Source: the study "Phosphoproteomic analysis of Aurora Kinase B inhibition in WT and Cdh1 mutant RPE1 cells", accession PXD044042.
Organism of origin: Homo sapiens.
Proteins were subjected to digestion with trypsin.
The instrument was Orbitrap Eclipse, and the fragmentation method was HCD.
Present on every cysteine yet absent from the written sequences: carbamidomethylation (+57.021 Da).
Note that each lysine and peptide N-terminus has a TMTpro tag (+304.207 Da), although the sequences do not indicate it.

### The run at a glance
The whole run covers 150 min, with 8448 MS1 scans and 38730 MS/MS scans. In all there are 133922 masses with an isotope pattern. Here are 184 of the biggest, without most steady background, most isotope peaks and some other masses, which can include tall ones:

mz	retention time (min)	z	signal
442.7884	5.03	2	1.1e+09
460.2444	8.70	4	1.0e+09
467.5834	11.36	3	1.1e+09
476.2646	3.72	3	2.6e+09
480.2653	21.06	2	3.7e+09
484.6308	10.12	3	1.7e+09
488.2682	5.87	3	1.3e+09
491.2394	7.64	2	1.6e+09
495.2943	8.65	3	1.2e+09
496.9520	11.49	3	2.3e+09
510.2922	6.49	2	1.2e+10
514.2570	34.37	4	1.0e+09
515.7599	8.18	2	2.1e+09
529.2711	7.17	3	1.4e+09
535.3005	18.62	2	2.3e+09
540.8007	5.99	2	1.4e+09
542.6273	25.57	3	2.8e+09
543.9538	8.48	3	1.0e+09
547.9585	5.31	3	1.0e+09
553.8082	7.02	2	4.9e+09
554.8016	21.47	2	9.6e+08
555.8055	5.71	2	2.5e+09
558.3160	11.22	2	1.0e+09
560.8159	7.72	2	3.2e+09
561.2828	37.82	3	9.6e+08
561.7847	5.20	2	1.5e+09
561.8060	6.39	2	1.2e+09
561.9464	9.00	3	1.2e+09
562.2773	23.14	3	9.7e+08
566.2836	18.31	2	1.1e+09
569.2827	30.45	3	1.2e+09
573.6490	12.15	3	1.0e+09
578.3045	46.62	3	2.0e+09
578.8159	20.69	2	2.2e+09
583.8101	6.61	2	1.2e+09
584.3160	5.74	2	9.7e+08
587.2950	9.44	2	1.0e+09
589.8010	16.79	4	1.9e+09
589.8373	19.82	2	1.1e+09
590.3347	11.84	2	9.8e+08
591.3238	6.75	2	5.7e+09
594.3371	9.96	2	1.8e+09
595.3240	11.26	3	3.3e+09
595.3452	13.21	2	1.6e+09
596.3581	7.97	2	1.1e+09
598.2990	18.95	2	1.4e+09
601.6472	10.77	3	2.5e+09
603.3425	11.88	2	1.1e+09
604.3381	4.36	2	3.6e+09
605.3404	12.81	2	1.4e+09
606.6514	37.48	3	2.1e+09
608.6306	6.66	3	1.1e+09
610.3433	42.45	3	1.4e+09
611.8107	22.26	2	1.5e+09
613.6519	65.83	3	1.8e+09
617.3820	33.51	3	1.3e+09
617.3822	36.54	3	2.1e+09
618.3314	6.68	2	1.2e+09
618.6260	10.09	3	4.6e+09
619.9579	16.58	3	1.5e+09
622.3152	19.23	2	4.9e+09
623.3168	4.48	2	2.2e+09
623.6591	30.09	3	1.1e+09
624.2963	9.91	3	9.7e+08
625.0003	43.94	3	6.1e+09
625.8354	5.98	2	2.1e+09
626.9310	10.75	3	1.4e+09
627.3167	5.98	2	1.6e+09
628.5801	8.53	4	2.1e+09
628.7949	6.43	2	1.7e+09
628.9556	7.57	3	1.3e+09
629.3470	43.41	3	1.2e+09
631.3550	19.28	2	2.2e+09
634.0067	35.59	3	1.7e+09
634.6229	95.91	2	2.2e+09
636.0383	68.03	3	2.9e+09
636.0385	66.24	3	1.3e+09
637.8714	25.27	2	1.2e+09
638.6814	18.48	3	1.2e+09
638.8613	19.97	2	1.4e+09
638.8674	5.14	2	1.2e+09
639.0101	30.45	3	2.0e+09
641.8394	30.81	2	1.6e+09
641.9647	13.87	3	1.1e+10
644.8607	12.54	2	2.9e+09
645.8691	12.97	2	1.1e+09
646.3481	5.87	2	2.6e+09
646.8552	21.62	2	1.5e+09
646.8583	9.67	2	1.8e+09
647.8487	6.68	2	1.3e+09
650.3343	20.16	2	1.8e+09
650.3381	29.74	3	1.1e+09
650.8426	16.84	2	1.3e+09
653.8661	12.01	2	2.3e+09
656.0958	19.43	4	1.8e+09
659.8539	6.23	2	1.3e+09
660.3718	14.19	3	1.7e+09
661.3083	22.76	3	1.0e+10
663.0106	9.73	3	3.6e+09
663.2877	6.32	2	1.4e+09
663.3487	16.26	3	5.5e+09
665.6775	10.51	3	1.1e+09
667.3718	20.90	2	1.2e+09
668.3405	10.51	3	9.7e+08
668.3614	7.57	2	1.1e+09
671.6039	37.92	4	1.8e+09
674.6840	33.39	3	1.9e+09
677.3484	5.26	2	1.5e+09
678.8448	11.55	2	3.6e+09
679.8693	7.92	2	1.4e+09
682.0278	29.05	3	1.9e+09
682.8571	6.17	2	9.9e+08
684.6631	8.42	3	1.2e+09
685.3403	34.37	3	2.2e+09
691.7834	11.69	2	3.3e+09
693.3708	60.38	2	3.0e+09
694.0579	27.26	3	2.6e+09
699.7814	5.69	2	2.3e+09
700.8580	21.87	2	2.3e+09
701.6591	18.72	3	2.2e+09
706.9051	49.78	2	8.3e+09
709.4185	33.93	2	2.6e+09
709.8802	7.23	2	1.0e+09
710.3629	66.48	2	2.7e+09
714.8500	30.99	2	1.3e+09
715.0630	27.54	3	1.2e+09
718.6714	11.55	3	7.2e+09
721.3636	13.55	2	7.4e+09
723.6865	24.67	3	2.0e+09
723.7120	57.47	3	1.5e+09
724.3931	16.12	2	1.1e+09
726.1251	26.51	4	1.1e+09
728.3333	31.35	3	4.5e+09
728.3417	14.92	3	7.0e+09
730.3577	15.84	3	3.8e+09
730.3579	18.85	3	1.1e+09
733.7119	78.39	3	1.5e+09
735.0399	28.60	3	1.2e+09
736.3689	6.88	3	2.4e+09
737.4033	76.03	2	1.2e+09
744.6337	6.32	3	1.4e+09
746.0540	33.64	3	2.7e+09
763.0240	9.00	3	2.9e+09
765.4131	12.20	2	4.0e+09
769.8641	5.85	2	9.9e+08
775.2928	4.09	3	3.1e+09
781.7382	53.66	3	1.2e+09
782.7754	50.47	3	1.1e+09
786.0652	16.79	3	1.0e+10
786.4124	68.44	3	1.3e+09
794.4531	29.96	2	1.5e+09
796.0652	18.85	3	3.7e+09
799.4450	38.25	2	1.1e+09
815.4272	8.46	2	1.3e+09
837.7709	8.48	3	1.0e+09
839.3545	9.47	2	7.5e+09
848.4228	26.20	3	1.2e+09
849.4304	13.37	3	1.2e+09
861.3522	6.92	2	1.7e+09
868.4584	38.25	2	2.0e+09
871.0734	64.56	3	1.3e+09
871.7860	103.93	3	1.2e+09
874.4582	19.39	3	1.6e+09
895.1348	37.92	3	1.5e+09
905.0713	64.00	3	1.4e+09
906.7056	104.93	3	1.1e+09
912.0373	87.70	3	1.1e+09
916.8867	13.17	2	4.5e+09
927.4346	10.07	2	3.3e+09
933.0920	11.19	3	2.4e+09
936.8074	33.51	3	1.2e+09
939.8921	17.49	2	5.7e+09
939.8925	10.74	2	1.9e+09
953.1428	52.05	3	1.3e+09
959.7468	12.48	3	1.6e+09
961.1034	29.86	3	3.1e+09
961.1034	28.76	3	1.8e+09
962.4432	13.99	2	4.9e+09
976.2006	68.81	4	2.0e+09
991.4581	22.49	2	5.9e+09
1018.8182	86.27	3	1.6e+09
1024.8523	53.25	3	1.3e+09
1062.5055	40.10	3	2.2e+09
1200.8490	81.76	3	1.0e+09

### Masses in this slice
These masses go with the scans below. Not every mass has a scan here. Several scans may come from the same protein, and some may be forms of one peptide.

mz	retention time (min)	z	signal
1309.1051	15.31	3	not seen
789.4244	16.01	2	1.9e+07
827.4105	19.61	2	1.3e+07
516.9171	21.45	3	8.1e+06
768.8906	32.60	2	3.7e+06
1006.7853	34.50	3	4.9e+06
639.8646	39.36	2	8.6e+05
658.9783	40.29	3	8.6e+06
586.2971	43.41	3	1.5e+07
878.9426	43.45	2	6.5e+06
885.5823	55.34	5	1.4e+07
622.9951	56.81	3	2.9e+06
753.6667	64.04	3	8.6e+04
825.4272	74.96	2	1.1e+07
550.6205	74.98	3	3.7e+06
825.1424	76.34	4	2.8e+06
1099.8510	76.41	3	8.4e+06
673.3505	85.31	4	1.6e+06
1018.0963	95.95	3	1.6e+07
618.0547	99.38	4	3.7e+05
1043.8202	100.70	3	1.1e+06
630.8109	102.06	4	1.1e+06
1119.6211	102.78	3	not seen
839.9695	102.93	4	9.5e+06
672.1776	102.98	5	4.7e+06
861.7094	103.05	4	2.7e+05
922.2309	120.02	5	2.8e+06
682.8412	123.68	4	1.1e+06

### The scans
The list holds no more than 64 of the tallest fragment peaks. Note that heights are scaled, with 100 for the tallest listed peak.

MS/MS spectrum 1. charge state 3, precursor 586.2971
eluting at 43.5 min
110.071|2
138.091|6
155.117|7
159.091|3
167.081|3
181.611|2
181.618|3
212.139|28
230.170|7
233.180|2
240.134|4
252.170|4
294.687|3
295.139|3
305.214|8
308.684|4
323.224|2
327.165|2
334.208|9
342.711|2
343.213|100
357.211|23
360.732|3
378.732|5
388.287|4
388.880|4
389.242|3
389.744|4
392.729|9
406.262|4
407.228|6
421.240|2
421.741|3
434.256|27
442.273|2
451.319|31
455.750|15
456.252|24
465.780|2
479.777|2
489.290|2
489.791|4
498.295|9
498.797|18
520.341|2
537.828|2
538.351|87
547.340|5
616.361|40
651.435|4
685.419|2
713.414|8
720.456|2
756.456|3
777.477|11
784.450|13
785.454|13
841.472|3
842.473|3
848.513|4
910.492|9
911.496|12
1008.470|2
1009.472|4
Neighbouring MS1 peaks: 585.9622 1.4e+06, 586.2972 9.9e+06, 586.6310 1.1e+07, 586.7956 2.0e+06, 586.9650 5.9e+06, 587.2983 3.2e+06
Annotated peaks: 451.319 y1 | 538.351 y2 | 651.435 y3 | 434.256 b1 | 547.340 b2 | 520.341 y2-H2O | 720.456 y4-H3PO4 | 360.732 y4-H3PO4 2+ | 777.477 y5-H3PO4 | 389.242 y5-H3PO4 2+ | 848.513 y6-H3PO4 | 616.361 b3-H3PO4 | 713.414 b4-H3PO4 | 784.450 b5-H3PO4 | 841.472 b6-H3PO4 | 1008.470 b7-H3PO4 | 406.262 a1 | 305.214 intact tag | 785.454 b5-H3PO4 M+1
Assignment: ELS(ph)PAGS(ph)ISK
Confidence: 99%
Competing matches: n/a
Protein: Poly(A)-specific ribonuclease PARN (PARN, O95453)

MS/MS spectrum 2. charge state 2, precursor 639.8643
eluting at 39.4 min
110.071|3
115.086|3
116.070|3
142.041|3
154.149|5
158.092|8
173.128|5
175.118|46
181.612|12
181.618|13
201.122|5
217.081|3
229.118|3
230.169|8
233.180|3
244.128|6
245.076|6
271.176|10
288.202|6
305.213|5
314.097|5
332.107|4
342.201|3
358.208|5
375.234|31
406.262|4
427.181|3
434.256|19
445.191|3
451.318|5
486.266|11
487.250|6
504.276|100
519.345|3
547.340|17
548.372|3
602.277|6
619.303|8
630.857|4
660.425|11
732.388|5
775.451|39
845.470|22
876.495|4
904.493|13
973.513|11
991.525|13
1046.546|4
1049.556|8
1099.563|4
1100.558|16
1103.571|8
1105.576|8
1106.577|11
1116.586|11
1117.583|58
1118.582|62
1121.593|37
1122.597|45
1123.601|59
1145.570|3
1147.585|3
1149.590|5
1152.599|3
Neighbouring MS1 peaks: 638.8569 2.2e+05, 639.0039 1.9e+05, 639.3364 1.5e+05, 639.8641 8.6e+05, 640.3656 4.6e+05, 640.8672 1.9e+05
Annotated peaks: 175.118 y1 | 288.202 y2 | 375.234 y3 | 504.276 y4 | 619.303 y5 | 732.388 y6 | 845.470 y7 | 434.256 b1 | 547.340 b2 | 660.425 b3 | 775.451 b4 | 904.493 b5 | 991.525 b6 | 158.092 y1-NH3 | 271.176 y2-NH3 | 358.208 y3-NH3 | 486.266 y4-H2O | 487.250 y4-NH3 | 244.128 y4-NH3 2+ | 602.277 y5-NH3 | 973.513 b6-H2O | 406.262 a1 | 519.345 a2 | 876.495 a5 | 630.857 p-H2O 2+ | 173.128 internal SL-CO | 201.122 internal SL | 217.081 internal ES | 229.118 internal LD | 245.076 internal DE | 314.097 internal DES-H2O | 332.107 internal DES | 342.201 internal ILD | 445.191 internal LDES | 305.213 intact tag
Assignment: EILDESLR
Confidence: 99%
Competing matches: n/a
Protein: Programmed cell death 6-interacting protein (PDCD6IP, Q8WUM4)

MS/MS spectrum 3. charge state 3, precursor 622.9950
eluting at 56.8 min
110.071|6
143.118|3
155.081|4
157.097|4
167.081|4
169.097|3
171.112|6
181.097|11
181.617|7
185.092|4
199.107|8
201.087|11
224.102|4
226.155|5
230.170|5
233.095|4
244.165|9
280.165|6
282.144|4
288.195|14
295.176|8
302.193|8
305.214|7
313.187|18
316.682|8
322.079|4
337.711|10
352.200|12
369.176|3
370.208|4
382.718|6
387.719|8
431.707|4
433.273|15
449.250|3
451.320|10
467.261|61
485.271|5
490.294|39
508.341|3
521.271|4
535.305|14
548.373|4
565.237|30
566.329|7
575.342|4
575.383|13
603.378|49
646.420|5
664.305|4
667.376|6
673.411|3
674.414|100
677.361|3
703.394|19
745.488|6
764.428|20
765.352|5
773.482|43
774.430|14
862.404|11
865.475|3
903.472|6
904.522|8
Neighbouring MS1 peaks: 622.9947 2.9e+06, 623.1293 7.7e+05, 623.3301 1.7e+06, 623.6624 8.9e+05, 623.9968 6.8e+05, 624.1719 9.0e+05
Annotated peaks: none made
Assignment: no peptide assigned

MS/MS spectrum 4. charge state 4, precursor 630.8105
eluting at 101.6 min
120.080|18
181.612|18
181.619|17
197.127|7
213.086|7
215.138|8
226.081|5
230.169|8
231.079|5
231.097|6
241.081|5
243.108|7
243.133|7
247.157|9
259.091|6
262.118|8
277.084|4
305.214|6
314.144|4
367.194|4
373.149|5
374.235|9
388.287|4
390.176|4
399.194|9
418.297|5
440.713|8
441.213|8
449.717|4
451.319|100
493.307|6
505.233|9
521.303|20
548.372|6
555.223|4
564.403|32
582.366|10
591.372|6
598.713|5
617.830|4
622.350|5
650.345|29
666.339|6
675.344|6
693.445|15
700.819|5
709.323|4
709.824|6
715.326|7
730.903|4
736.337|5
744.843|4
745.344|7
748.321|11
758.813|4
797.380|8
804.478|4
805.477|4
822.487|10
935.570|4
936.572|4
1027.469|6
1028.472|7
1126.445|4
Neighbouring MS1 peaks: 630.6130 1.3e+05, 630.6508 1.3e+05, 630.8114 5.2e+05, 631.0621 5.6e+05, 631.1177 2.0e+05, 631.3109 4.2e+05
Annotated peaks: 451.319 y1 | 564.403 y2 | 693.445 y3 | 822.487 y4 | 935.570 y5 | 748.321 b3 | 804.478 y4-H2O | 521.303 b2-H3PO4 | 650.345 b3-H3PO4 | 797.380 b4-H3PO4 | 1027.469 b6-H3PO4 | 213.086 internal TE-H2O | 215.138 internal LE-CO | 231.097 internal TE | 241.081 internal EE-H2O | 243.108 internal NQ | 243.133 internal LE | 259.091 internal EE | 262.118 internal FN | 277.084 internal EM(ox) | 314.144 internal NQA | 390.176 internal FNQ | 120.080 F immonium | 305.214 intact tag | 805.477 y4-H2O M+1 | 936.572 y5 M+1 | 1028.472 b6-H3PO4 M+1
Assignment: S(ph)FEM(ox)TEFNQALEEIK
Confidence: 99%
Competing matches: n/a
Protein: Serine/threonine-protein kinase RIO2 (RIOK2, Q9BVS4)

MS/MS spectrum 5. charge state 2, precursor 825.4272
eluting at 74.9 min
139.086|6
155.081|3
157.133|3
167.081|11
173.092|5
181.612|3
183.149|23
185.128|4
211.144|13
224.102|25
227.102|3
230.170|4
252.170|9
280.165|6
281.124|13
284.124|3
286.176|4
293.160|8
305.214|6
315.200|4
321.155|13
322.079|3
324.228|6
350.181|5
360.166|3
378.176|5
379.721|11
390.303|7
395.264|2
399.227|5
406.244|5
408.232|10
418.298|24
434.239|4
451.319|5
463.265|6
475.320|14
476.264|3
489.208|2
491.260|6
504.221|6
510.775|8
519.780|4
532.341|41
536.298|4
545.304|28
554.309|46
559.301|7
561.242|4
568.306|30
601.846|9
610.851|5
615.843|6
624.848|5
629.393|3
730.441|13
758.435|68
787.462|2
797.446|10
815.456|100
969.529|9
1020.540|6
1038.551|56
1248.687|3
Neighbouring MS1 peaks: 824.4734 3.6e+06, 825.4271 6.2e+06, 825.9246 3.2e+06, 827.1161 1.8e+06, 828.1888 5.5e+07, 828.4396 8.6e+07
Annotated peaks: 418.298 b1 | 475.320 b2 | 532.341 b3 | 629.393 b4 | 758.435 b5 | 815.456 b6 | 969.529 b8 | 173.092 y2-H2O | 286.176 y3-H2O | 1020.540 y11-H3PO4 | 797.446 b6-H2O | 1038.551 b9-H3PO4 | 1248.687 b11-H3PO4 | 390.303 a1 | 730.441 a5 | 787.462 a6 | 155.081 internal GP | 157.133 internal LA-CO | 183.149 internal PL-CO | 185.128 internal LA | 211.144 internal PL | 227.102 internal PE | 284.124 internal GPE | 322.079 internal PGS(ph) | 324.228 internal PLL | 395.264 internal PLLA | 305.214 intact tag
Assignment: LGGPEGPGS(ph)PLLAT
Confidence: 99%
Competing matches: n/a
Protein: INO80 complex subunit B (INO80B, Q9C086)

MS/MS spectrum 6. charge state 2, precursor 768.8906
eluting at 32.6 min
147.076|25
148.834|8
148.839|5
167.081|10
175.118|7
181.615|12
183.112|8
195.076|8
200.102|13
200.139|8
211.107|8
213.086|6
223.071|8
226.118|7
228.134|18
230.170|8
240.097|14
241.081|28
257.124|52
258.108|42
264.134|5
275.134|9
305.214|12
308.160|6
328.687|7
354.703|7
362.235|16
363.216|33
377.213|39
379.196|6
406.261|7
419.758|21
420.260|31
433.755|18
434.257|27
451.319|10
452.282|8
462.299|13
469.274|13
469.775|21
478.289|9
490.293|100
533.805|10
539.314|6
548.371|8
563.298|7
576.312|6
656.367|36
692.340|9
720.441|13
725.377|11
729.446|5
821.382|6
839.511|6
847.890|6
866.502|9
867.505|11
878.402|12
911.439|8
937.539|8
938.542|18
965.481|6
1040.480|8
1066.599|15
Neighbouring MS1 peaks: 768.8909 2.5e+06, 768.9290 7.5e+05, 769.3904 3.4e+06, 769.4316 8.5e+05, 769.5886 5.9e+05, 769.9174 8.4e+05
Annotated peaks: 147.076 y1 | 275.134 y2 | 362.235 b1 | 490.293 b2 | 257.124 y2-H2O | 258.108 y2-NH3 | 656.367 b4-H3PO4 | 866.502 b6-H3PO4 | 937.539 b7-H3PO4 | 462.299 a2 | 305.214 intact tag
Assignment: GQPS(ph)PLAQVQQ
Confidence: 99%
Competing matches: n/a
Protein: Isoform 1 of Mitogen-activated protein kinase 8 (MAPK8, P45983-2) (or a close relative)

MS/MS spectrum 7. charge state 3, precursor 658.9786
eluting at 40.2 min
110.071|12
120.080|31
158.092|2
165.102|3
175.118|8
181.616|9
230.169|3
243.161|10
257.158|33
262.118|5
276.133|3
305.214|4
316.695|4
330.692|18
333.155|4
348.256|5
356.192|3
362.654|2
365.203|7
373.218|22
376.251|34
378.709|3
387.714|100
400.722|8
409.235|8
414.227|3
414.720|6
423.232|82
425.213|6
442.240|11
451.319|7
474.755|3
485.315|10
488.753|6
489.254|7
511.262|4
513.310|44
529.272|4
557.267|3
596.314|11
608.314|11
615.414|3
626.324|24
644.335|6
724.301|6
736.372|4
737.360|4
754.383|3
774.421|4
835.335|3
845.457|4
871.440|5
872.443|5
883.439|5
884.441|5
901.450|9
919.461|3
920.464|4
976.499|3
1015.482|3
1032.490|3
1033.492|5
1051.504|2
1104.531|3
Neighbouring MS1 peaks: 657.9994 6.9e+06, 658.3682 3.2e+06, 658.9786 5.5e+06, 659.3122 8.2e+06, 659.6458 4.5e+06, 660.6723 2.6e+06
Annotated peaks: 175.118 y1 | 373.218 y3 | 724.301 y6 | 362.654 y6 2+ | 376.251 b1 | 513.310 b2 | 257.158 b2 2+ | 330.692 b3 2+ | 774.421 b4 | 387.714 b4 2+ | 845.457 b5 | 423.232 b5 2+ | 976.499 b6 | 488.753 b6 2+ | 158.092 y1-NH3 | 356.192 y3-NH3 | 442.240 y4-H3PO4 | 529.272 y5-H3PO4 | 754.383 y7-H3PO4 | 835.335 y7-NH3 | 901.450 y8-H3PO4 | 1032.490 y9-H3PO4 | 378.709 b4-H2O 2+ | 414.227 b5-H2O 2+ | 414.720 b5-NH3 2+ | 348.256 a1 | 485.315 a2 | 262.118 internal FN | 276.133 internal FQ | 333.155 internal FNA | 110.071 H immonium | 120.080 F immonium | 305.214 intact tag | 489.254 b6 2+ M+1
Assignment: AHFNAMFQPSS(ph)PTR
Confidence: 95%
Competing matches: n/a
Protein: General transcription factor 3C polypeptide 2 (GTF3C2, Q8WUA4)

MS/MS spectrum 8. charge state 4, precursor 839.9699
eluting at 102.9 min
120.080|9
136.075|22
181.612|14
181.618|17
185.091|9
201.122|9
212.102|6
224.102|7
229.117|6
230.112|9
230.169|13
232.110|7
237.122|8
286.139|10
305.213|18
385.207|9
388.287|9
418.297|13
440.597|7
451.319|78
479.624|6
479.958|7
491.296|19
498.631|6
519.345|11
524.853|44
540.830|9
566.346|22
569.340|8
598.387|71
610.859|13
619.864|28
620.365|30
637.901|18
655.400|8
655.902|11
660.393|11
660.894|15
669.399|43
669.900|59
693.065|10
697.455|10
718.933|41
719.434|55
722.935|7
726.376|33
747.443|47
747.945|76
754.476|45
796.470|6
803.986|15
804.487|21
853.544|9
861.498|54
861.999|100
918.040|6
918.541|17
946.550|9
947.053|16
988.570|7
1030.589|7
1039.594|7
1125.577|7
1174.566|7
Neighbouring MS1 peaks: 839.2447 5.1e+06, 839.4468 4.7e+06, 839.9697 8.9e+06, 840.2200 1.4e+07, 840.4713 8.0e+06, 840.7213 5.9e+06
Annotated peaks: 451.319 y1 | 598.387 y2 | 697.455 y3 | 754.476 y4 | 853.544 y5 | 491.296 b3 2+ | 540.830 b4 2+ | 569.340 b5 2+ | 619.864 b6 2+ | 669.399 b7 2+ | 718.933 b8 2+ | 747.443 b9 2+ | 803.986 b10 2+ | 861.498 b11 2+ | 918.040 b12 2+ | 946.550 b13 2+ | 610.859 b6-H2O 2+ | 660.393 b7-H2O 2+ | 988.570 b14-NH3 2+ | 201.122 internal TV | 229.117 internal ID | 286.139 internal GID | 385.207 internal VGID | 120.080 F immonium | 136.075 Y immonium | 305.213 intact tag | 620.365 b6 2+ M+1 | 660.894 b7-H2O 2+ M+1 | 669.900 b7 2+ M+1 | 719.434 b8 2+ M+1 | 747.945 b9 2+ M+1 | 804.487 b10 2+ M+1 | 861.999 b11 2+ M+1 | 947.053 b13 2+ M+1
Assignment: KEDVGTVVGIDLGTTYSCVGVFK
Confidence: 99%
Competing matches: n/a
Protein: Endoplasmic reticulum chaperone BiP (HSPA5, P11021)

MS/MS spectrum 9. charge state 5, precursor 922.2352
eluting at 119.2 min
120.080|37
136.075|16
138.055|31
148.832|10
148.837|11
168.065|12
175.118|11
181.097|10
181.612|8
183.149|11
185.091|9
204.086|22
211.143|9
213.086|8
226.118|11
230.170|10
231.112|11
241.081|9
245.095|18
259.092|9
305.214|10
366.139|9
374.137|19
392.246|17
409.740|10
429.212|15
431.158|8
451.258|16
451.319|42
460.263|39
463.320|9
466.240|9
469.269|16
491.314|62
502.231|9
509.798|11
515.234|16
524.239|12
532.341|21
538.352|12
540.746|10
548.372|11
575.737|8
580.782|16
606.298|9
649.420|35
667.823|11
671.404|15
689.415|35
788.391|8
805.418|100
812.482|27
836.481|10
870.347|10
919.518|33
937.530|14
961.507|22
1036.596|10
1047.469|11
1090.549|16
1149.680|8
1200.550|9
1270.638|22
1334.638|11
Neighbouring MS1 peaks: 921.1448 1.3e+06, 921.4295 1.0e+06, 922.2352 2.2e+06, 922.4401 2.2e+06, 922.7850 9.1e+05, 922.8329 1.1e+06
Annotated peaks: 175.118 y1 | 466.240 y3 | 805.418 y6 | 961.507 y8 | 1090.549 y9 | 1334.638 y11 | 667.823 y11 2+ | 392.246 b1 | 491.314 b2 | 689.415 b4 | 836.481 b5 | 937.530 b6 | 1036.596 b7 | 1149.680 b8 | 788.391 y6-NH3 | 1270.638 y11-CH4SO | 671.404 b4-H2O | 919.518 b6-H2O | 463.320 a2 | 183.149 internal IP-CO | 211.143 internal IP | 241.081 internal EE-H2O | 245.095 internal PM(ox) | 259.092 internal EE | 374.137 internal EPM(ox) | 431.158 internal PM(ox)EG | 120.080 F immonium | 136.075 Y immonium | 305.214 intact tag
Assignment: SVPTFTVIPEGPRS(ph)PS(ph)PLMVVDNEEEPM(ox)EGVPLEQYR at M+1
Confidence: 85%
Competing matches: another sequence or form, 15%
Protein: INO80 complex subunit B (INO80B, Q9C086)

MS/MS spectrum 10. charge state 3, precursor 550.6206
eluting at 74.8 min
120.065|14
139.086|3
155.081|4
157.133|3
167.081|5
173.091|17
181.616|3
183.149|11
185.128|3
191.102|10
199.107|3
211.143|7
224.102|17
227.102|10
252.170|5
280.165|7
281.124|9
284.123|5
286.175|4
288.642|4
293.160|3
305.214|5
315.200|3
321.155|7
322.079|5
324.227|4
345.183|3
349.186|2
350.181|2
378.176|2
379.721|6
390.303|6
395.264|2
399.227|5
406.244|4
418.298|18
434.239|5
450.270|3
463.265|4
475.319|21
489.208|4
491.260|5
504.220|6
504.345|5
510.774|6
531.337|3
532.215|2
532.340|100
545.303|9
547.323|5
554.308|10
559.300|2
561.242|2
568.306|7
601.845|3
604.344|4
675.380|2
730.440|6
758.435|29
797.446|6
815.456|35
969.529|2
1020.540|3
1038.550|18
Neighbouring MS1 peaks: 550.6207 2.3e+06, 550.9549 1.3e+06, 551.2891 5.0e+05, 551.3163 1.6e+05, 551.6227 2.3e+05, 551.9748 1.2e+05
The same neutral mass as scan 5, at another charge and at about the same time. The peaks in common include scan 5's b1, b2, b3, b5, b6 and b8.
Annotated peaks: 120.065 y1 | 191.102 y2 | 418.298 b1 | 475.319 b2 | 532.340 b3 | 758.435 b5 | 815.456 b6 | 969.529 b8 | 173.091 y2-H2O | 286.175 y3-H2O | 1020.540 y11-H3PO4 | 797.446 b6-H2O | 1038.550 b9-H3PO4 | 390.303 a1 | 504.345 a3 | 730.440 a5 | 155.081 internal GP | 157.133 internal LA-CO | 183.149 internal PL-CO | 185.128 internal LA | 199.107 internal PE-CO | 211.143 internal PL | 227.102 internal PE | 284.123 internal GPE | 322.079 internal PGS(ph) | 324.227 internal PLL | 395.264 internal PLLA | 532.215 internal PGS(ph)PL | 305.214 intact tag
Assignment: LGGPEGPGS(ph)PLLAT
Confidence: 99%
Competing matches: n/a
Protein: INO80 complex subunit B (INO80B, Q9C086)

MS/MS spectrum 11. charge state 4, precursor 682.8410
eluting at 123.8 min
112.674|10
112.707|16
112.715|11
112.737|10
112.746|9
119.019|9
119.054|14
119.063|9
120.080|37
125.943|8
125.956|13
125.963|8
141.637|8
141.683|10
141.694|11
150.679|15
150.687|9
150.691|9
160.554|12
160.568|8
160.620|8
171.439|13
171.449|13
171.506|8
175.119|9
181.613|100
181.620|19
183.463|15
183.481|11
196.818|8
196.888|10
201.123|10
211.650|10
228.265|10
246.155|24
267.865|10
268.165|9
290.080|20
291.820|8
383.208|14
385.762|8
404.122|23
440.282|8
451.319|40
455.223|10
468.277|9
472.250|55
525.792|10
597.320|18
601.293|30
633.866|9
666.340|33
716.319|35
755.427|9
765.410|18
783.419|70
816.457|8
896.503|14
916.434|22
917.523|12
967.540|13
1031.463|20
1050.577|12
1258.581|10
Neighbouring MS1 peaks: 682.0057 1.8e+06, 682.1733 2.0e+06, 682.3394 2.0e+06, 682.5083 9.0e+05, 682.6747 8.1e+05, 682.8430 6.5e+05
Annotated peaks: 175.119 y1 | 246.155 y2 | 472.250 y4 | 601.293 y5 | 716.319 y6 | 916.434 y8 | 1031.463 y9 | 1258.581 y11 | 468.277 b1 | 597.320 b2 | 783.419 b4 | 896.503 b5 | 967.540 b6 | 455.223 y4-NH3 | 666.340 b3-H2O | 765.410 b4-H2O | 1050.577 b7-H2O | 440.282 a1 | 755.427 a4 | 404.122 internal CEN
Assignment: YESVIATLCENLDSLDEPEAR
Confidence: 99%
Competing matches: n/a
Protein: AP-1 complex subunit beta-1 (AP1B1, Q10567)

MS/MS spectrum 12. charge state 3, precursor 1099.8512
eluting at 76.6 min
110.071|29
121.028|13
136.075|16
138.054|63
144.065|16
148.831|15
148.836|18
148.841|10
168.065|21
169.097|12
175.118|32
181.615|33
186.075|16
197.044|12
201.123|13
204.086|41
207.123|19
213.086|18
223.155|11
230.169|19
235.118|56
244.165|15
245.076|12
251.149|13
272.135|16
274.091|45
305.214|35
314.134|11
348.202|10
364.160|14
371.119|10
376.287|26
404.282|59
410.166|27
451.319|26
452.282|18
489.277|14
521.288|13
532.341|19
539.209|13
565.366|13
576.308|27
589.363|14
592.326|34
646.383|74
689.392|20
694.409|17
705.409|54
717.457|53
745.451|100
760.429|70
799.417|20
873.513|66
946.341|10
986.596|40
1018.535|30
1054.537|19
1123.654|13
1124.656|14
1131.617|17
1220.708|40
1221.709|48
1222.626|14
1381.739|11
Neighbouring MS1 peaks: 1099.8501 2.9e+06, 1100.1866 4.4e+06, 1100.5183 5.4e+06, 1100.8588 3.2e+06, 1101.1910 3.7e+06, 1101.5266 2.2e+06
Annotated peaks: 175.118 y1 | 489.277 y4 | 576.308 y5 | 689.392 y6 | 760.429 y7 | 873.513 y8 | 986.596 y9 | 1123.654 y10 | 1220.708 y11 | 404.282 b1 | 532.341 b2 | 589.363 b3 | 646.383 b4 | 745.451 b5 | 272.135 y2-NH3 | 376.287 a1 | 717.457 a5 | 348.202 internal PHL | 110.071 H immonium | 136.075 Y immonium | 305.214 intact tag | 1124.656 y10 M+1 | 1221.709 y11 M+1
Assignment: VQGGVPAGS(ph)DEYEDECPHLIALSSLNR
Confidence: 90%
Competing matches: VQGGVPAGSDEY(ph)EDECPHLIALSSLNR, 5%
These differ only in where the modification sits.
Protein: Serine/threonine-protein kinase RIO2 (RIOK2, Q9BVS4)

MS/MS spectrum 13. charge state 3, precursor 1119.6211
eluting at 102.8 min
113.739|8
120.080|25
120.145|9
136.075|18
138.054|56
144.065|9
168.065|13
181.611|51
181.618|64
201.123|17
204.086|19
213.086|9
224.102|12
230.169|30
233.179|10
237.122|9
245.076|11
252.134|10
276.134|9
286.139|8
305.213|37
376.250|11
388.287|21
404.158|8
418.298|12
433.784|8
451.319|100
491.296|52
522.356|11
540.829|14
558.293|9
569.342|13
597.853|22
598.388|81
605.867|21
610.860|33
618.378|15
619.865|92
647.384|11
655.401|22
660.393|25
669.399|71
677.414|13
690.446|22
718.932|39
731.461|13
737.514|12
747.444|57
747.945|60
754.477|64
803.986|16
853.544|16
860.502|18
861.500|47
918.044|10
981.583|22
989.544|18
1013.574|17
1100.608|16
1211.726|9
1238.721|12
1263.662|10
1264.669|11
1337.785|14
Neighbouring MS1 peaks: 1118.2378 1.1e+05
Same neutral mass as scan 8, in a different charge state and at about the same time. Shared peaks include scan 8's b9 2+, b10 2+, b11 2+, b12 2+, y1, y2, y4 and y5.
Annotated peaks: 451.319 y1 | 598.388 y2 | 754.477 y4 | 853.544 y5 | 1013.574 y6 | 1100.608 y7 | 1263.662 y8 | 737.514 b1 | 433.784 b2 2+ | 981.583 b3 | 491.296 b3 2+ | 540.829 b4 2+ | 569.342 b5 2+ | 1238.721 b6 | 619.865 b6 2+ | 1337.785 b7 | 669.399 b7 2+ | 718.932 b8 2+ | 747.444 b9 2+ | 803.986 b10 2+ | 861.500 b11 2+ | 918.044 b12 2+ | 610.860 b6-H2O 2+ | 660.393 b7-H2O 2+ | 201.123 internal TV | 245.076 internal ED | 286.139 internal GID | 404.158 internal SCVG | 120.080 F immonium | 136.075 Y immonium | 305.213 intact tag | 747.945 b9 2+ M+1 | 1264.669 y8 M+1
Assignment: KEDVGTVVGIDLGTTYSCVGVFK
Confidence: 99%
Competing matches: n/a
Protein: Endoplasmic reticulum chaperone BiP (HSPA5, P11021)

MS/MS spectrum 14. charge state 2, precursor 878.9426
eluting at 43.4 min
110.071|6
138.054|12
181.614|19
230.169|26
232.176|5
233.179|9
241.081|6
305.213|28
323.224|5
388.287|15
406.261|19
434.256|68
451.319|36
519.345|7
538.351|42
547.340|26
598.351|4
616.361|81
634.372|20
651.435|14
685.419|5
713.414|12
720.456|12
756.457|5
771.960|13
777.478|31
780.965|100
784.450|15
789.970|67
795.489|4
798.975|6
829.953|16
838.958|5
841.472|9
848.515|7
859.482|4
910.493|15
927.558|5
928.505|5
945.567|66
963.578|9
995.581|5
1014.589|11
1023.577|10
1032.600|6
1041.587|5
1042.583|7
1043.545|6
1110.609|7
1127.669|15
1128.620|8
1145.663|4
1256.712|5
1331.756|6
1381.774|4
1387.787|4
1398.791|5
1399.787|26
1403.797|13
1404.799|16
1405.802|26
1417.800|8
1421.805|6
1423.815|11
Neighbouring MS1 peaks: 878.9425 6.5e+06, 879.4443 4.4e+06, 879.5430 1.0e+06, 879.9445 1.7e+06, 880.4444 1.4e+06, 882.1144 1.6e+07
The same neutral mass as scan 1, at another charge and at about the same time. Recurring here: scan 1's b1, b2, y1, y2 and y3.
Annotated peaks: 451.319 y1 | 538.351 y2 | 651.435 y3 | 1043.545 y7 | 434.256 b1 | 547.340 b2 | 720.456 y4-H3PO4 | 777.478 y5-H3PO4 | 848.515 y6-H3PO4 | 945.567 y7-H3PO4 | 616.361 b3-H3PO4 | 713.414 b4-H3PO4 | 784.450 b5-H3PO4 | 841.472 b6-H3PO4 | 406.261 a1 | 519.345 a2 | 829.953 p-H3PO4 2+ | 305.213 intact tag
Assignment: ELS(ph)PAGS(ph)ISK
Confidence: 98%
Competing matches: n/a
Protein: Poly(A)-specific ribonuclease PARN (PARN, O95453)

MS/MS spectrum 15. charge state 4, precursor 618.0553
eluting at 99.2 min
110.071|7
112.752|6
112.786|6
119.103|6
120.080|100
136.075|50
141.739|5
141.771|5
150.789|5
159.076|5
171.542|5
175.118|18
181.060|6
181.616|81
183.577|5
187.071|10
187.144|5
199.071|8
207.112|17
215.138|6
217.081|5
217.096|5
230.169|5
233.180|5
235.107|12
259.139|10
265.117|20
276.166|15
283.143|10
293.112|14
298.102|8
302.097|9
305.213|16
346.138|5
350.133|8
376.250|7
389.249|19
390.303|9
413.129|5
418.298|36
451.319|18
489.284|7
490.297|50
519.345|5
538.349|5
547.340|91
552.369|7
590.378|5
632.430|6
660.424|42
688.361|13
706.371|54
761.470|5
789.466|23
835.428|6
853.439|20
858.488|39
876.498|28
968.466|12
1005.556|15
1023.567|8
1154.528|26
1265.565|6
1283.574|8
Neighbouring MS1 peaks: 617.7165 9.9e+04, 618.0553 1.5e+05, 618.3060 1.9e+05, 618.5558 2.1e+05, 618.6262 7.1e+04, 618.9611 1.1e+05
Annotated peaks: 175.118 y1 | 276.166 y2 | 389.249 y3 | 490.297 y4 | 706.371 y6 | 853.439 y7 | 968.466 y8 | 1154.528 y10 | 1283.574 y11 | 418.298 b1 | 547.340 b2 | 660.424 b3 | 789.466 b4 | 876.498 b5 | 1023.567 b6 | 259.139 y2-NH3 | 688.361 y6-H2O | 835.428 y7-H2O | 1265.565 y11-H2O | 858.488 b5-H2O | 1005.556 b6-H2O | 390.303 a1 | 519.345 a2 | 632.430 a3 | 761.470 a4 | 159.076 internal EG-CO | 187.071 internal EG | 187.144 internal TL-CO | 199.071 internal ES-H2O | 207.112 internal SF-CO | 215.138 internal TL | 217.081 internal ES | 217.096 internal SF-H2O | 235.107 internal SF | 265.117 internal YE-CO | 293.112 internal YE | 302.097 internal GED | 350.133 internal YEG | 120.080 F immonium | 136.075 Y immonium | 305.213 intact tag
Assignment: IEIESFYEGEDFSETLTR
Confidence: 99%
Competing matches: n/a
Protein: Endoplasmic reticulum chaperone BiP (HSPA5, P11021)

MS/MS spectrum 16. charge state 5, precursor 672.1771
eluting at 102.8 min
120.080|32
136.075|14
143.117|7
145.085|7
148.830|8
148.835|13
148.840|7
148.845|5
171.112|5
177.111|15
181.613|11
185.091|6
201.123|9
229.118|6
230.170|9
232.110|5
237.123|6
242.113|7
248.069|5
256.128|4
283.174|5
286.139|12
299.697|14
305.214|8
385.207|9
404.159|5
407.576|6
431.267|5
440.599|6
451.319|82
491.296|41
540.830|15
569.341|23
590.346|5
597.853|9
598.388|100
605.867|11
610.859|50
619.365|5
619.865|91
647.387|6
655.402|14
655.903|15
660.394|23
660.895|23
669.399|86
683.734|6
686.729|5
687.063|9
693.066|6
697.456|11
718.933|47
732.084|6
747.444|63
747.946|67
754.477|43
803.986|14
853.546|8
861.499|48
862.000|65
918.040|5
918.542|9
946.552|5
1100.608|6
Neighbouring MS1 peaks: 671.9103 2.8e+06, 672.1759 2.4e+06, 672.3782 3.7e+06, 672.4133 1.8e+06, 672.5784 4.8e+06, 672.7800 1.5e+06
The same neutral mass as scan 8, in a different charge state and at about the same time. The peaks in common include scan 8's b11 2+, b12 2+, b13 2+, y1, y2, y3, y4 and y5.
Annotated peaks: 451.319 y1 | 598.388 y2 | 299.697 y2 2+ | 697.456 y3 | 754.477 y4 | 853.546 y5 | 1100.608 y7 | 491.296 b3 2+ | 540.830 b4 2+ | 569.341 b5 2+ | 619.865 b6 2+ | 669.399 b7 2+ | 718.933 b8 2+ | 747.444 b9 2+ | 803.986 b10 2+ | 861.499 b11 2+ | 918.040 b12 2+ | 946.552 b13 2+ | 610.859 b6-H2O 2+ | 660.394 b7-H2O 2+ | 143.117 internal GI-CO | 171.112 internal GI | 201.123 internal TV | 229.118 internal ID | 248.069 internal SC | 286.139 internal GID | 385.207 internal VGID | 404.159 internal SCVG | 120.080 F immonium | 136.075 Y immonium | 305.214 intact tag | 660.895 b7-H2O 2+ M+1 | 747.946 b9 2+ M+1 | 862.000 b11 2+ M+1 | 918.542 b12 2+ M+1
Assignment: KEDVGTVVGIDLGTTYSCVGVFK
Confidence: 99%
Competing matches: n/a
Protein: Endoplasmic reticulum chaperone BiP (HSPA5, P11021)

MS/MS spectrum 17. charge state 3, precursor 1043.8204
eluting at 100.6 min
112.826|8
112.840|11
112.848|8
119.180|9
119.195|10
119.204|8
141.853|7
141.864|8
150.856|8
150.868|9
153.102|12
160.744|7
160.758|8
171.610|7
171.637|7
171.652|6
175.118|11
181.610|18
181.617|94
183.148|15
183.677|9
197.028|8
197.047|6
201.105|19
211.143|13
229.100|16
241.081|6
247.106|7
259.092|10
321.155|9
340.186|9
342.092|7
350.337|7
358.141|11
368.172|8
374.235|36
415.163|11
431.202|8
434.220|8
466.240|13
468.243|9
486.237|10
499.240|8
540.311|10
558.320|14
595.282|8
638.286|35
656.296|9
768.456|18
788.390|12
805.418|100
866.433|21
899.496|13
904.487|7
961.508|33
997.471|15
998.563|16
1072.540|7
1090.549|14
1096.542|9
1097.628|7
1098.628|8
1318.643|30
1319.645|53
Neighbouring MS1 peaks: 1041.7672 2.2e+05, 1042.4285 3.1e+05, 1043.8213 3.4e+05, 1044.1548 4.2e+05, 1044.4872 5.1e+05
Annotated peaks: 175.118 y1 | 466.240 y3 | 595.282 y4 | 805.418 y6 | 904.487 y7 | 961.508 y8 | 1090.549 y9 | 1318.643 y11 | 656.296 b3 | 866.433 b5 | 997.471 b6 | 1096.542 b7 | 321.155 y2-NH3 | 788.390 y6-NH3 | 1072.540 y9-H2O | 558.320 b3-H3PO4 | 638.286 b3-H2O | 768.456 b5-H3PO4 | 899.496 b6-H3PO4 | 998.563 b7-H3PO4 | 1097.628 b8-H3PO4 | 183.148 internal PL-CO | 201.105 internal PM-CO | 211.143 internal PL | 229.100 internal PM | 241.081 internal EE-H2O | 259.092 internal EE | 340.186 internal PLE | 358.141 internal EPM | 415.163 internal PMEG | 468.243 internal PLEQ | 1098.628 b8-H3PO4 M+1
Assignment: S(ph)PSPLMVVDNEEEPMEGVPLEQYR
Confidence: 95%
Competing matches: n/a
Protein: INO80 complex subunit B (INO80B, Q9C086)

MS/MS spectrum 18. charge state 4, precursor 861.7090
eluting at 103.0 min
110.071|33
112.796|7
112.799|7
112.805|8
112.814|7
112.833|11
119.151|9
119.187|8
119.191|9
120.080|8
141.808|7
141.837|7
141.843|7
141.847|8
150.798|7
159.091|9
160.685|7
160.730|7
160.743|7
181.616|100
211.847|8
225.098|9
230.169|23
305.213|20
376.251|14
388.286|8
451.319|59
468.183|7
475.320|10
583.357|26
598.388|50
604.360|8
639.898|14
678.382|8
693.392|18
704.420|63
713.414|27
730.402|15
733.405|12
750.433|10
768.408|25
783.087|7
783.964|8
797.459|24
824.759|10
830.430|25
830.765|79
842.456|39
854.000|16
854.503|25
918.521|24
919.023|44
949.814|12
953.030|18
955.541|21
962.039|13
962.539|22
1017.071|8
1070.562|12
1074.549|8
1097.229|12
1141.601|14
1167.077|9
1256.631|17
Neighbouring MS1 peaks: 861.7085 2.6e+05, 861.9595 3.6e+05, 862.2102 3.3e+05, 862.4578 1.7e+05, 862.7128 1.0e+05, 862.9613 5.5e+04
Annotated peaks: 451.319 y1 | 598.388 y2 | 713.414 y3 | 842.456 y4 | 955.541 y5 | 1070.562 y6 | 1141.601 y7 | 1256.631 y8 | 376.251 b1 | 475.320 b2 | 604.360 b3 | 733.405 b4 | 583.357 b5 2+ | 639.898 b6 2+ | 704.420 b7 2+ | 797.459 b8 2+ | 854.000 b9 2+ | 918.521 b10 2+ | 962.039 b11 2+ | 768.408 b14 3+ | 830.430 b16 3+ | 953.030 b11-H2O 2+ | 225.098 internal SH | 468.183 internal SHQD | 110.071 H immonium | 120.080 F immonium | 159.091 W immonium | 305.213 intact tag | 854.503 b9 2+ M+1 | 919.023 b10 2+ M+1 | 962.539 b11 2+ M+1
Assignment: AVEEKIEWLESHQDADIEDFK
Confidence: 99%
Competing matches: n/a
Protein: Endoplasmic reticulum chaperone BiP (HSPA5, P11021)

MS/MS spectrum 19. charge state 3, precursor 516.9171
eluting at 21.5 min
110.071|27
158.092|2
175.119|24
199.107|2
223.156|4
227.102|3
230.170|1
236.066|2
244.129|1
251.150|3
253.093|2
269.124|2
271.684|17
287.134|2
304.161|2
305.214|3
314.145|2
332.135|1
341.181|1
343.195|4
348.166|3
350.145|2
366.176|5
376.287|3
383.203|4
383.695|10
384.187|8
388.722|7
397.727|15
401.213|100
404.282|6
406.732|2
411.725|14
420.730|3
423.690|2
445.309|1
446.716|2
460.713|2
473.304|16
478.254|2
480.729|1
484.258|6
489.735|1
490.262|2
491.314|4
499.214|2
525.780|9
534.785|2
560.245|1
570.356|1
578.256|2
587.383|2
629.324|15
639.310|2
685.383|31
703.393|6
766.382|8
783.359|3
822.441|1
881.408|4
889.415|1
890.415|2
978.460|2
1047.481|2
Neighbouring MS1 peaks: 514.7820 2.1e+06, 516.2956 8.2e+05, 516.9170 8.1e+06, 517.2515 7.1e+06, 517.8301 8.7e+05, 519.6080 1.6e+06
Annotated peaks: 175.119 y1 | 304.161 y2 | 401.213 y3 | 629.324 y5 | 766.382 y6 | 383.695 y6 2+ | 881.408 y7 | 978.460 y8 | 489.735 y8 2+ | 404.282 b1 | 783.359 b4 | 460.713 b5 2+ | 158.092 y1-NH3 | 287.134 y2-NH3 | 383.203 y3-H2O | 384.187 y3-NH3 | 499.214 y4-NH3 | 480.729 y8-H2O 2+ | 1047.481 y9-H3PO4 | 473.304 b2-H3PO4 | 570.356 b3-H3PO4 | 685.383 b4-H3PO4 | 822.441 b5-H3PO4 | 411.725 b5-H3PO4 2+ | 525.780 b7-H3PO4 2+ | 376.287 a1 | 484.258 p-H3PO4 3+ | 199.107 internal PE-CO | 223.156 internal HL-CO | 227.102 internal PE | 251.150 internal HL | 253.093 internal DH | 350.145 internal PDH | 366.176 internal DHL | 578.256 internal PDHLD | 110.071 H immonium | 305.214 intact tag
Assignment: VS(ph)PDHLDPER
Confidence: 99%
Competing matches: n/a
Protein: Zinc finger FYVE domain-containing protein 26 (ZFYVE26, Q68DK2)

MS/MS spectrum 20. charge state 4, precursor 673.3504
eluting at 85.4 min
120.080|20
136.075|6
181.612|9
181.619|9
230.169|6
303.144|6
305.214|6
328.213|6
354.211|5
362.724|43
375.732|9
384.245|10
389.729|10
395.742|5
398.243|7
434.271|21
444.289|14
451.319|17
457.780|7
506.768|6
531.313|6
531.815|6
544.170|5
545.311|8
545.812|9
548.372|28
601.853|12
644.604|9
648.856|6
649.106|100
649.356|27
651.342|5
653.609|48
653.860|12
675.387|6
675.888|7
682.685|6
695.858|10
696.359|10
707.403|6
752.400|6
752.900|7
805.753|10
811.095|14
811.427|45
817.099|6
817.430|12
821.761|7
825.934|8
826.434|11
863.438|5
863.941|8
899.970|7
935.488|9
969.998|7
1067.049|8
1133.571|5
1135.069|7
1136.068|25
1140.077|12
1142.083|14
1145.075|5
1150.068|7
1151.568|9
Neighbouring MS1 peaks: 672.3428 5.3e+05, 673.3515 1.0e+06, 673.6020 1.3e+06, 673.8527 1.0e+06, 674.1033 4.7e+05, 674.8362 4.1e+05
Annotated peaks: 451.319 y1 | 548.372 y2 | 434.271 y4 2+ | 695.858 y8 2+ | 752.400 y9 2+ | 825.934 y10 2+ | 328.213 b3 2+ | 362.724 b4-H3PO4 2+ | 398.243 b5-H3PO4 2+ | 545.311 b7-H3PO4 2+ | 601.853 b8-H3PO4 2+ | 675.387 b9-H3PO4 2+ | 863.438 b12-H3PO4 2+ | 648.856 p-H3PO4 4+ | 120.080 F immonium | 136.075 Y immonium | 305.214 intact tag | 545.812 b7-H3PO4 2+ M+1 | 675.888 b9-H3PO4 2+ M+1 | 696.359 y8 2+ M+1 | 752.900 y9 2+ M+1 | 826.434 y10 2+ M+1 | 863.941 b12-H3PO4 2+ M+1
Assignment: RPPS(ph)AFFLFCSEYRPK
Confidence: 99%
Competing matches: n/a
Protein: High mobility group protein B1 (HMGB1, P09429)

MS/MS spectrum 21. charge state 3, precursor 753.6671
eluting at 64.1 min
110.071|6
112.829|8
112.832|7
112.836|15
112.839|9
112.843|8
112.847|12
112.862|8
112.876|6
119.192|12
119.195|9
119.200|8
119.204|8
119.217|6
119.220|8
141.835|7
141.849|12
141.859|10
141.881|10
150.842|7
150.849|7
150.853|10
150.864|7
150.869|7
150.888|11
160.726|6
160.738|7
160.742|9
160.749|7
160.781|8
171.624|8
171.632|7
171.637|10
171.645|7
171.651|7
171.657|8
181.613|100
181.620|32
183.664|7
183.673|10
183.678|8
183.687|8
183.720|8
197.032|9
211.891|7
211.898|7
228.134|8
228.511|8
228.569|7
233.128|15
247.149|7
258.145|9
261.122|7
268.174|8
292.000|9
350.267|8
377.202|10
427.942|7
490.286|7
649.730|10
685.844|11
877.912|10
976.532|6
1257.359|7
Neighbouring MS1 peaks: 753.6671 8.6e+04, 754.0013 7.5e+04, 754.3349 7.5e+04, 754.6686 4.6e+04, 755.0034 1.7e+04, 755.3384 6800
Annotated peaks: none made
Assignment: unassigned

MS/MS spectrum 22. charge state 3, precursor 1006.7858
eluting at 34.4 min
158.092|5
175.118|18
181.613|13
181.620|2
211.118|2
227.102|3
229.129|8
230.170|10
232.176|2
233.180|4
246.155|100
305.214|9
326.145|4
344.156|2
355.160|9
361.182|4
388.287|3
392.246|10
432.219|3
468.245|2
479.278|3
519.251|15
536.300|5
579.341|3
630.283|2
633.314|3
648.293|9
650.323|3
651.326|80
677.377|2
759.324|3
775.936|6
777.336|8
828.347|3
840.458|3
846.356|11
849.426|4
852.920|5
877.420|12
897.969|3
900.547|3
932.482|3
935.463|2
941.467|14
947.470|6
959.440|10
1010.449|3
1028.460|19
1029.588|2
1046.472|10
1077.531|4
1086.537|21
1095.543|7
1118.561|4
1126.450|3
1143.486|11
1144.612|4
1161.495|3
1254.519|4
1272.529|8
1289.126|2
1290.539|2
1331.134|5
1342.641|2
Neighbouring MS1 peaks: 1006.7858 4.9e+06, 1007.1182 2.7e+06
Annotated peaks: 175.118 y1 | 246.155 y2 | 361.182 y3 | 432.219 y4 | 519.251 y5 | 648.293 y6 | 777.336 y7 | 392.246 b1 | 479.278 b2 | 536.300 b3 | 651.326 b4 | 877.420 b6 | 1118.561 b8 | 775.936 b9 2+ | 840.458 b10 2+ | 897.969 b11 2+ | 158.092 y1-NH3 | 229.129 y2-NH3 | 344.156 y3-NH3 | 630.283 y6-H2O | 759.324 y7-H2O | 846.356 y8-H3PO4 | 959.440 y9-H3PO4 | 633.314 b4-H2O | 932.482 b12-H3PO4 2+ | 849.426 a6 | 227.102 internal PE | 355.160 internal PEQ | 468.245 internal PEQI | 677.377 internal KED | 900.547 internal PEQIK | 1029.588 internal PEQIKE | 305.214 intact tag
Assignment: SSGDPEQIKEDS(ph)LS(ph)EESADAR
Confidence: 99%
Competing matches: n/a
Protein: Serine/threonine-protein kinase RIO2 (RIOK2, Q9BVS4)

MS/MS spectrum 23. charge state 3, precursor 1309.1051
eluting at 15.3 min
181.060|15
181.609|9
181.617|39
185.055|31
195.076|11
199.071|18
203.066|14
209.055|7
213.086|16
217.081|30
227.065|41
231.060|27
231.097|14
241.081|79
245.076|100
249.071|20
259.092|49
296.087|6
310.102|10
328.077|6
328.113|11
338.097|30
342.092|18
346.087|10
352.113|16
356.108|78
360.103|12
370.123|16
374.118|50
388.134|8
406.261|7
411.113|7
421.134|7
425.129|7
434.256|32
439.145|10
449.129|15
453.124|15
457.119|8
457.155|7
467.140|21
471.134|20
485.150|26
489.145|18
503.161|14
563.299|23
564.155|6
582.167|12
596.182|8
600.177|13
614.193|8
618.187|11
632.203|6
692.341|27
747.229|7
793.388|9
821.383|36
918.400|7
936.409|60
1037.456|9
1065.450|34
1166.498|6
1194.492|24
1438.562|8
Annotated peaks: 249.071 y2 | 434.256 b1 | 563.299 b2 | 692.341 b3 | 821.383 b4 | 936.409 b5 | 1065.450 b6 | 1194.492 b7 | 1438.562 b9 | 231.060 y2-H2O | 346.087 y3-H2O | 918.400 b5-H2O | 406.261 a1 | 793.388 a4 | 1037.456 a6 | 1166.498 a7 | 342.092 internal DED-H2O | 356.108 internal EED-H2O | 360.103 internal DED | 370.123 internal EEE-H2O | 374.118 internal EED | 388.134 internal EEE | 489.145 internal DEED | 503.161 internal EEED
Assignment: EEEEDEEDEEDEEEEEDEEDEDEEEDDDD
Confidence: 90%
Competing matches: n/a
Protein: High mobility group protein B1 (HMGB1, P09429)

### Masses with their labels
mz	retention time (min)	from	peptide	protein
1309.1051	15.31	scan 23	EEEEDEEDEEDEEEEEDEEDEDEEEDDDD	HMGB1
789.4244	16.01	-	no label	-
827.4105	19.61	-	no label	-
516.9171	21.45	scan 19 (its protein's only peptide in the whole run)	VS(ph)PDHLDPER	ZFYVE26 (rests on one peptide)
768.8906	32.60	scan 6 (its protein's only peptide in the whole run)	GQPS(ph)PLAQVQQ	MAPK8 (or a close relative) (rests on one peptide)
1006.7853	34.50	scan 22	SSGDPEQIKEDS(ph)LS(ph)EESADAR	RIOK2
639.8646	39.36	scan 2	EILDESLR	PDCD6IP
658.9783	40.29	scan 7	AHFNAMFQPSS(ph)PTR	GTF3C2
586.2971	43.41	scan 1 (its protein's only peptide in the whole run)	ELS(ph)PAGS(ph)ISK	PARN (rests on one peptide)
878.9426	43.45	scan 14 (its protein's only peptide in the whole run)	ELS(ph)PAGS(ph)ISK	PARN (rests on one peptide)
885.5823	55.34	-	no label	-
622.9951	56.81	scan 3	no label	-
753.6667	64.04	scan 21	no label	-
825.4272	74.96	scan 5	LGGPEGPGS(ph)PLLAT	INO80B
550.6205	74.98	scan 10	LGGPEGPGS(ph)PLLAT	INO80B
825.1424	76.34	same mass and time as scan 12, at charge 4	VQGGVPAGS(ph)DEYEDECPHLIALSSLNR (site uncertain)	RIOK2
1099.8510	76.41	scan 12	VQGGVPAGS(ph)DEYEDECPHLIALSSLNR (site uncertain)	RIOK2
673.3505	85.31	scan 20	RPPS(ph)AFFLFCSEYRPK	HMGB1
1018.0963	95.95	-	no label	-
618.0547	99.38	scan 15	IEIESFYEGEDFSETLTR	HSPA5
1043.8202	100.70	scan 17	S(ph)PSPLMVVDNEEEPMEGVPLEQYR	INO80B
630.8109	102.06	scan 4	S(ph)FEM(ox)TEFNQALEEIK	RIOK2
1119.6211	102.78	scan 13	KEDVGTVVGIDLGTTYSCVGVFK	HSPA5
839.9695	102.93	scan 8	KEDVGTVVGIDLGTTYSCVGVFK	HSPA5
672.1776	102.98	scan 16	KEDVGTVVGIDLGTTYSCVGVFK	HSPA5
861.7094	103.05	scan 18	AVEEKIEWLESHQDADIEDFK	HSPA5
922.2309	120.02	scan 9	SVPTFTVIPEGPRS(ph)PS(ph)PLMVVDNEEEPM(ox)EGVPLEQYR at M+1	INO80B
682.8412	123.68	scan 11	YESVIATLCENLDSLDEPEAR	AP1B1

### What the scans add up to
- Scans 4, 12 and 22: 3 peptides of Serine/threonine-protein kinase RIO2 (RIOK2, Q9BVS4). These scans cover residues 369-404 and 434-460 of its 552 residues.
- Scans 5, 9, 10 and 17: 3 peptides of INO80 complex subunit B (INO80B, Q9C086). These scans cover residues 84-120 and 343-356 of its 356 residues.
- Scans 8, 13, 15, 16 and 18: 3 peptides of Endoplasmic reticulum chaperone BiP (HSPA5, P11021). These scans cover residues 24-46, 307-324 and 597-617 of its 654 residues.
- Scans 20 and 23: 2 peptides of High mobility group protein B1 (HMGB1, P09429). These scans cover residues 97-112 and 186-214 of its 215 residues.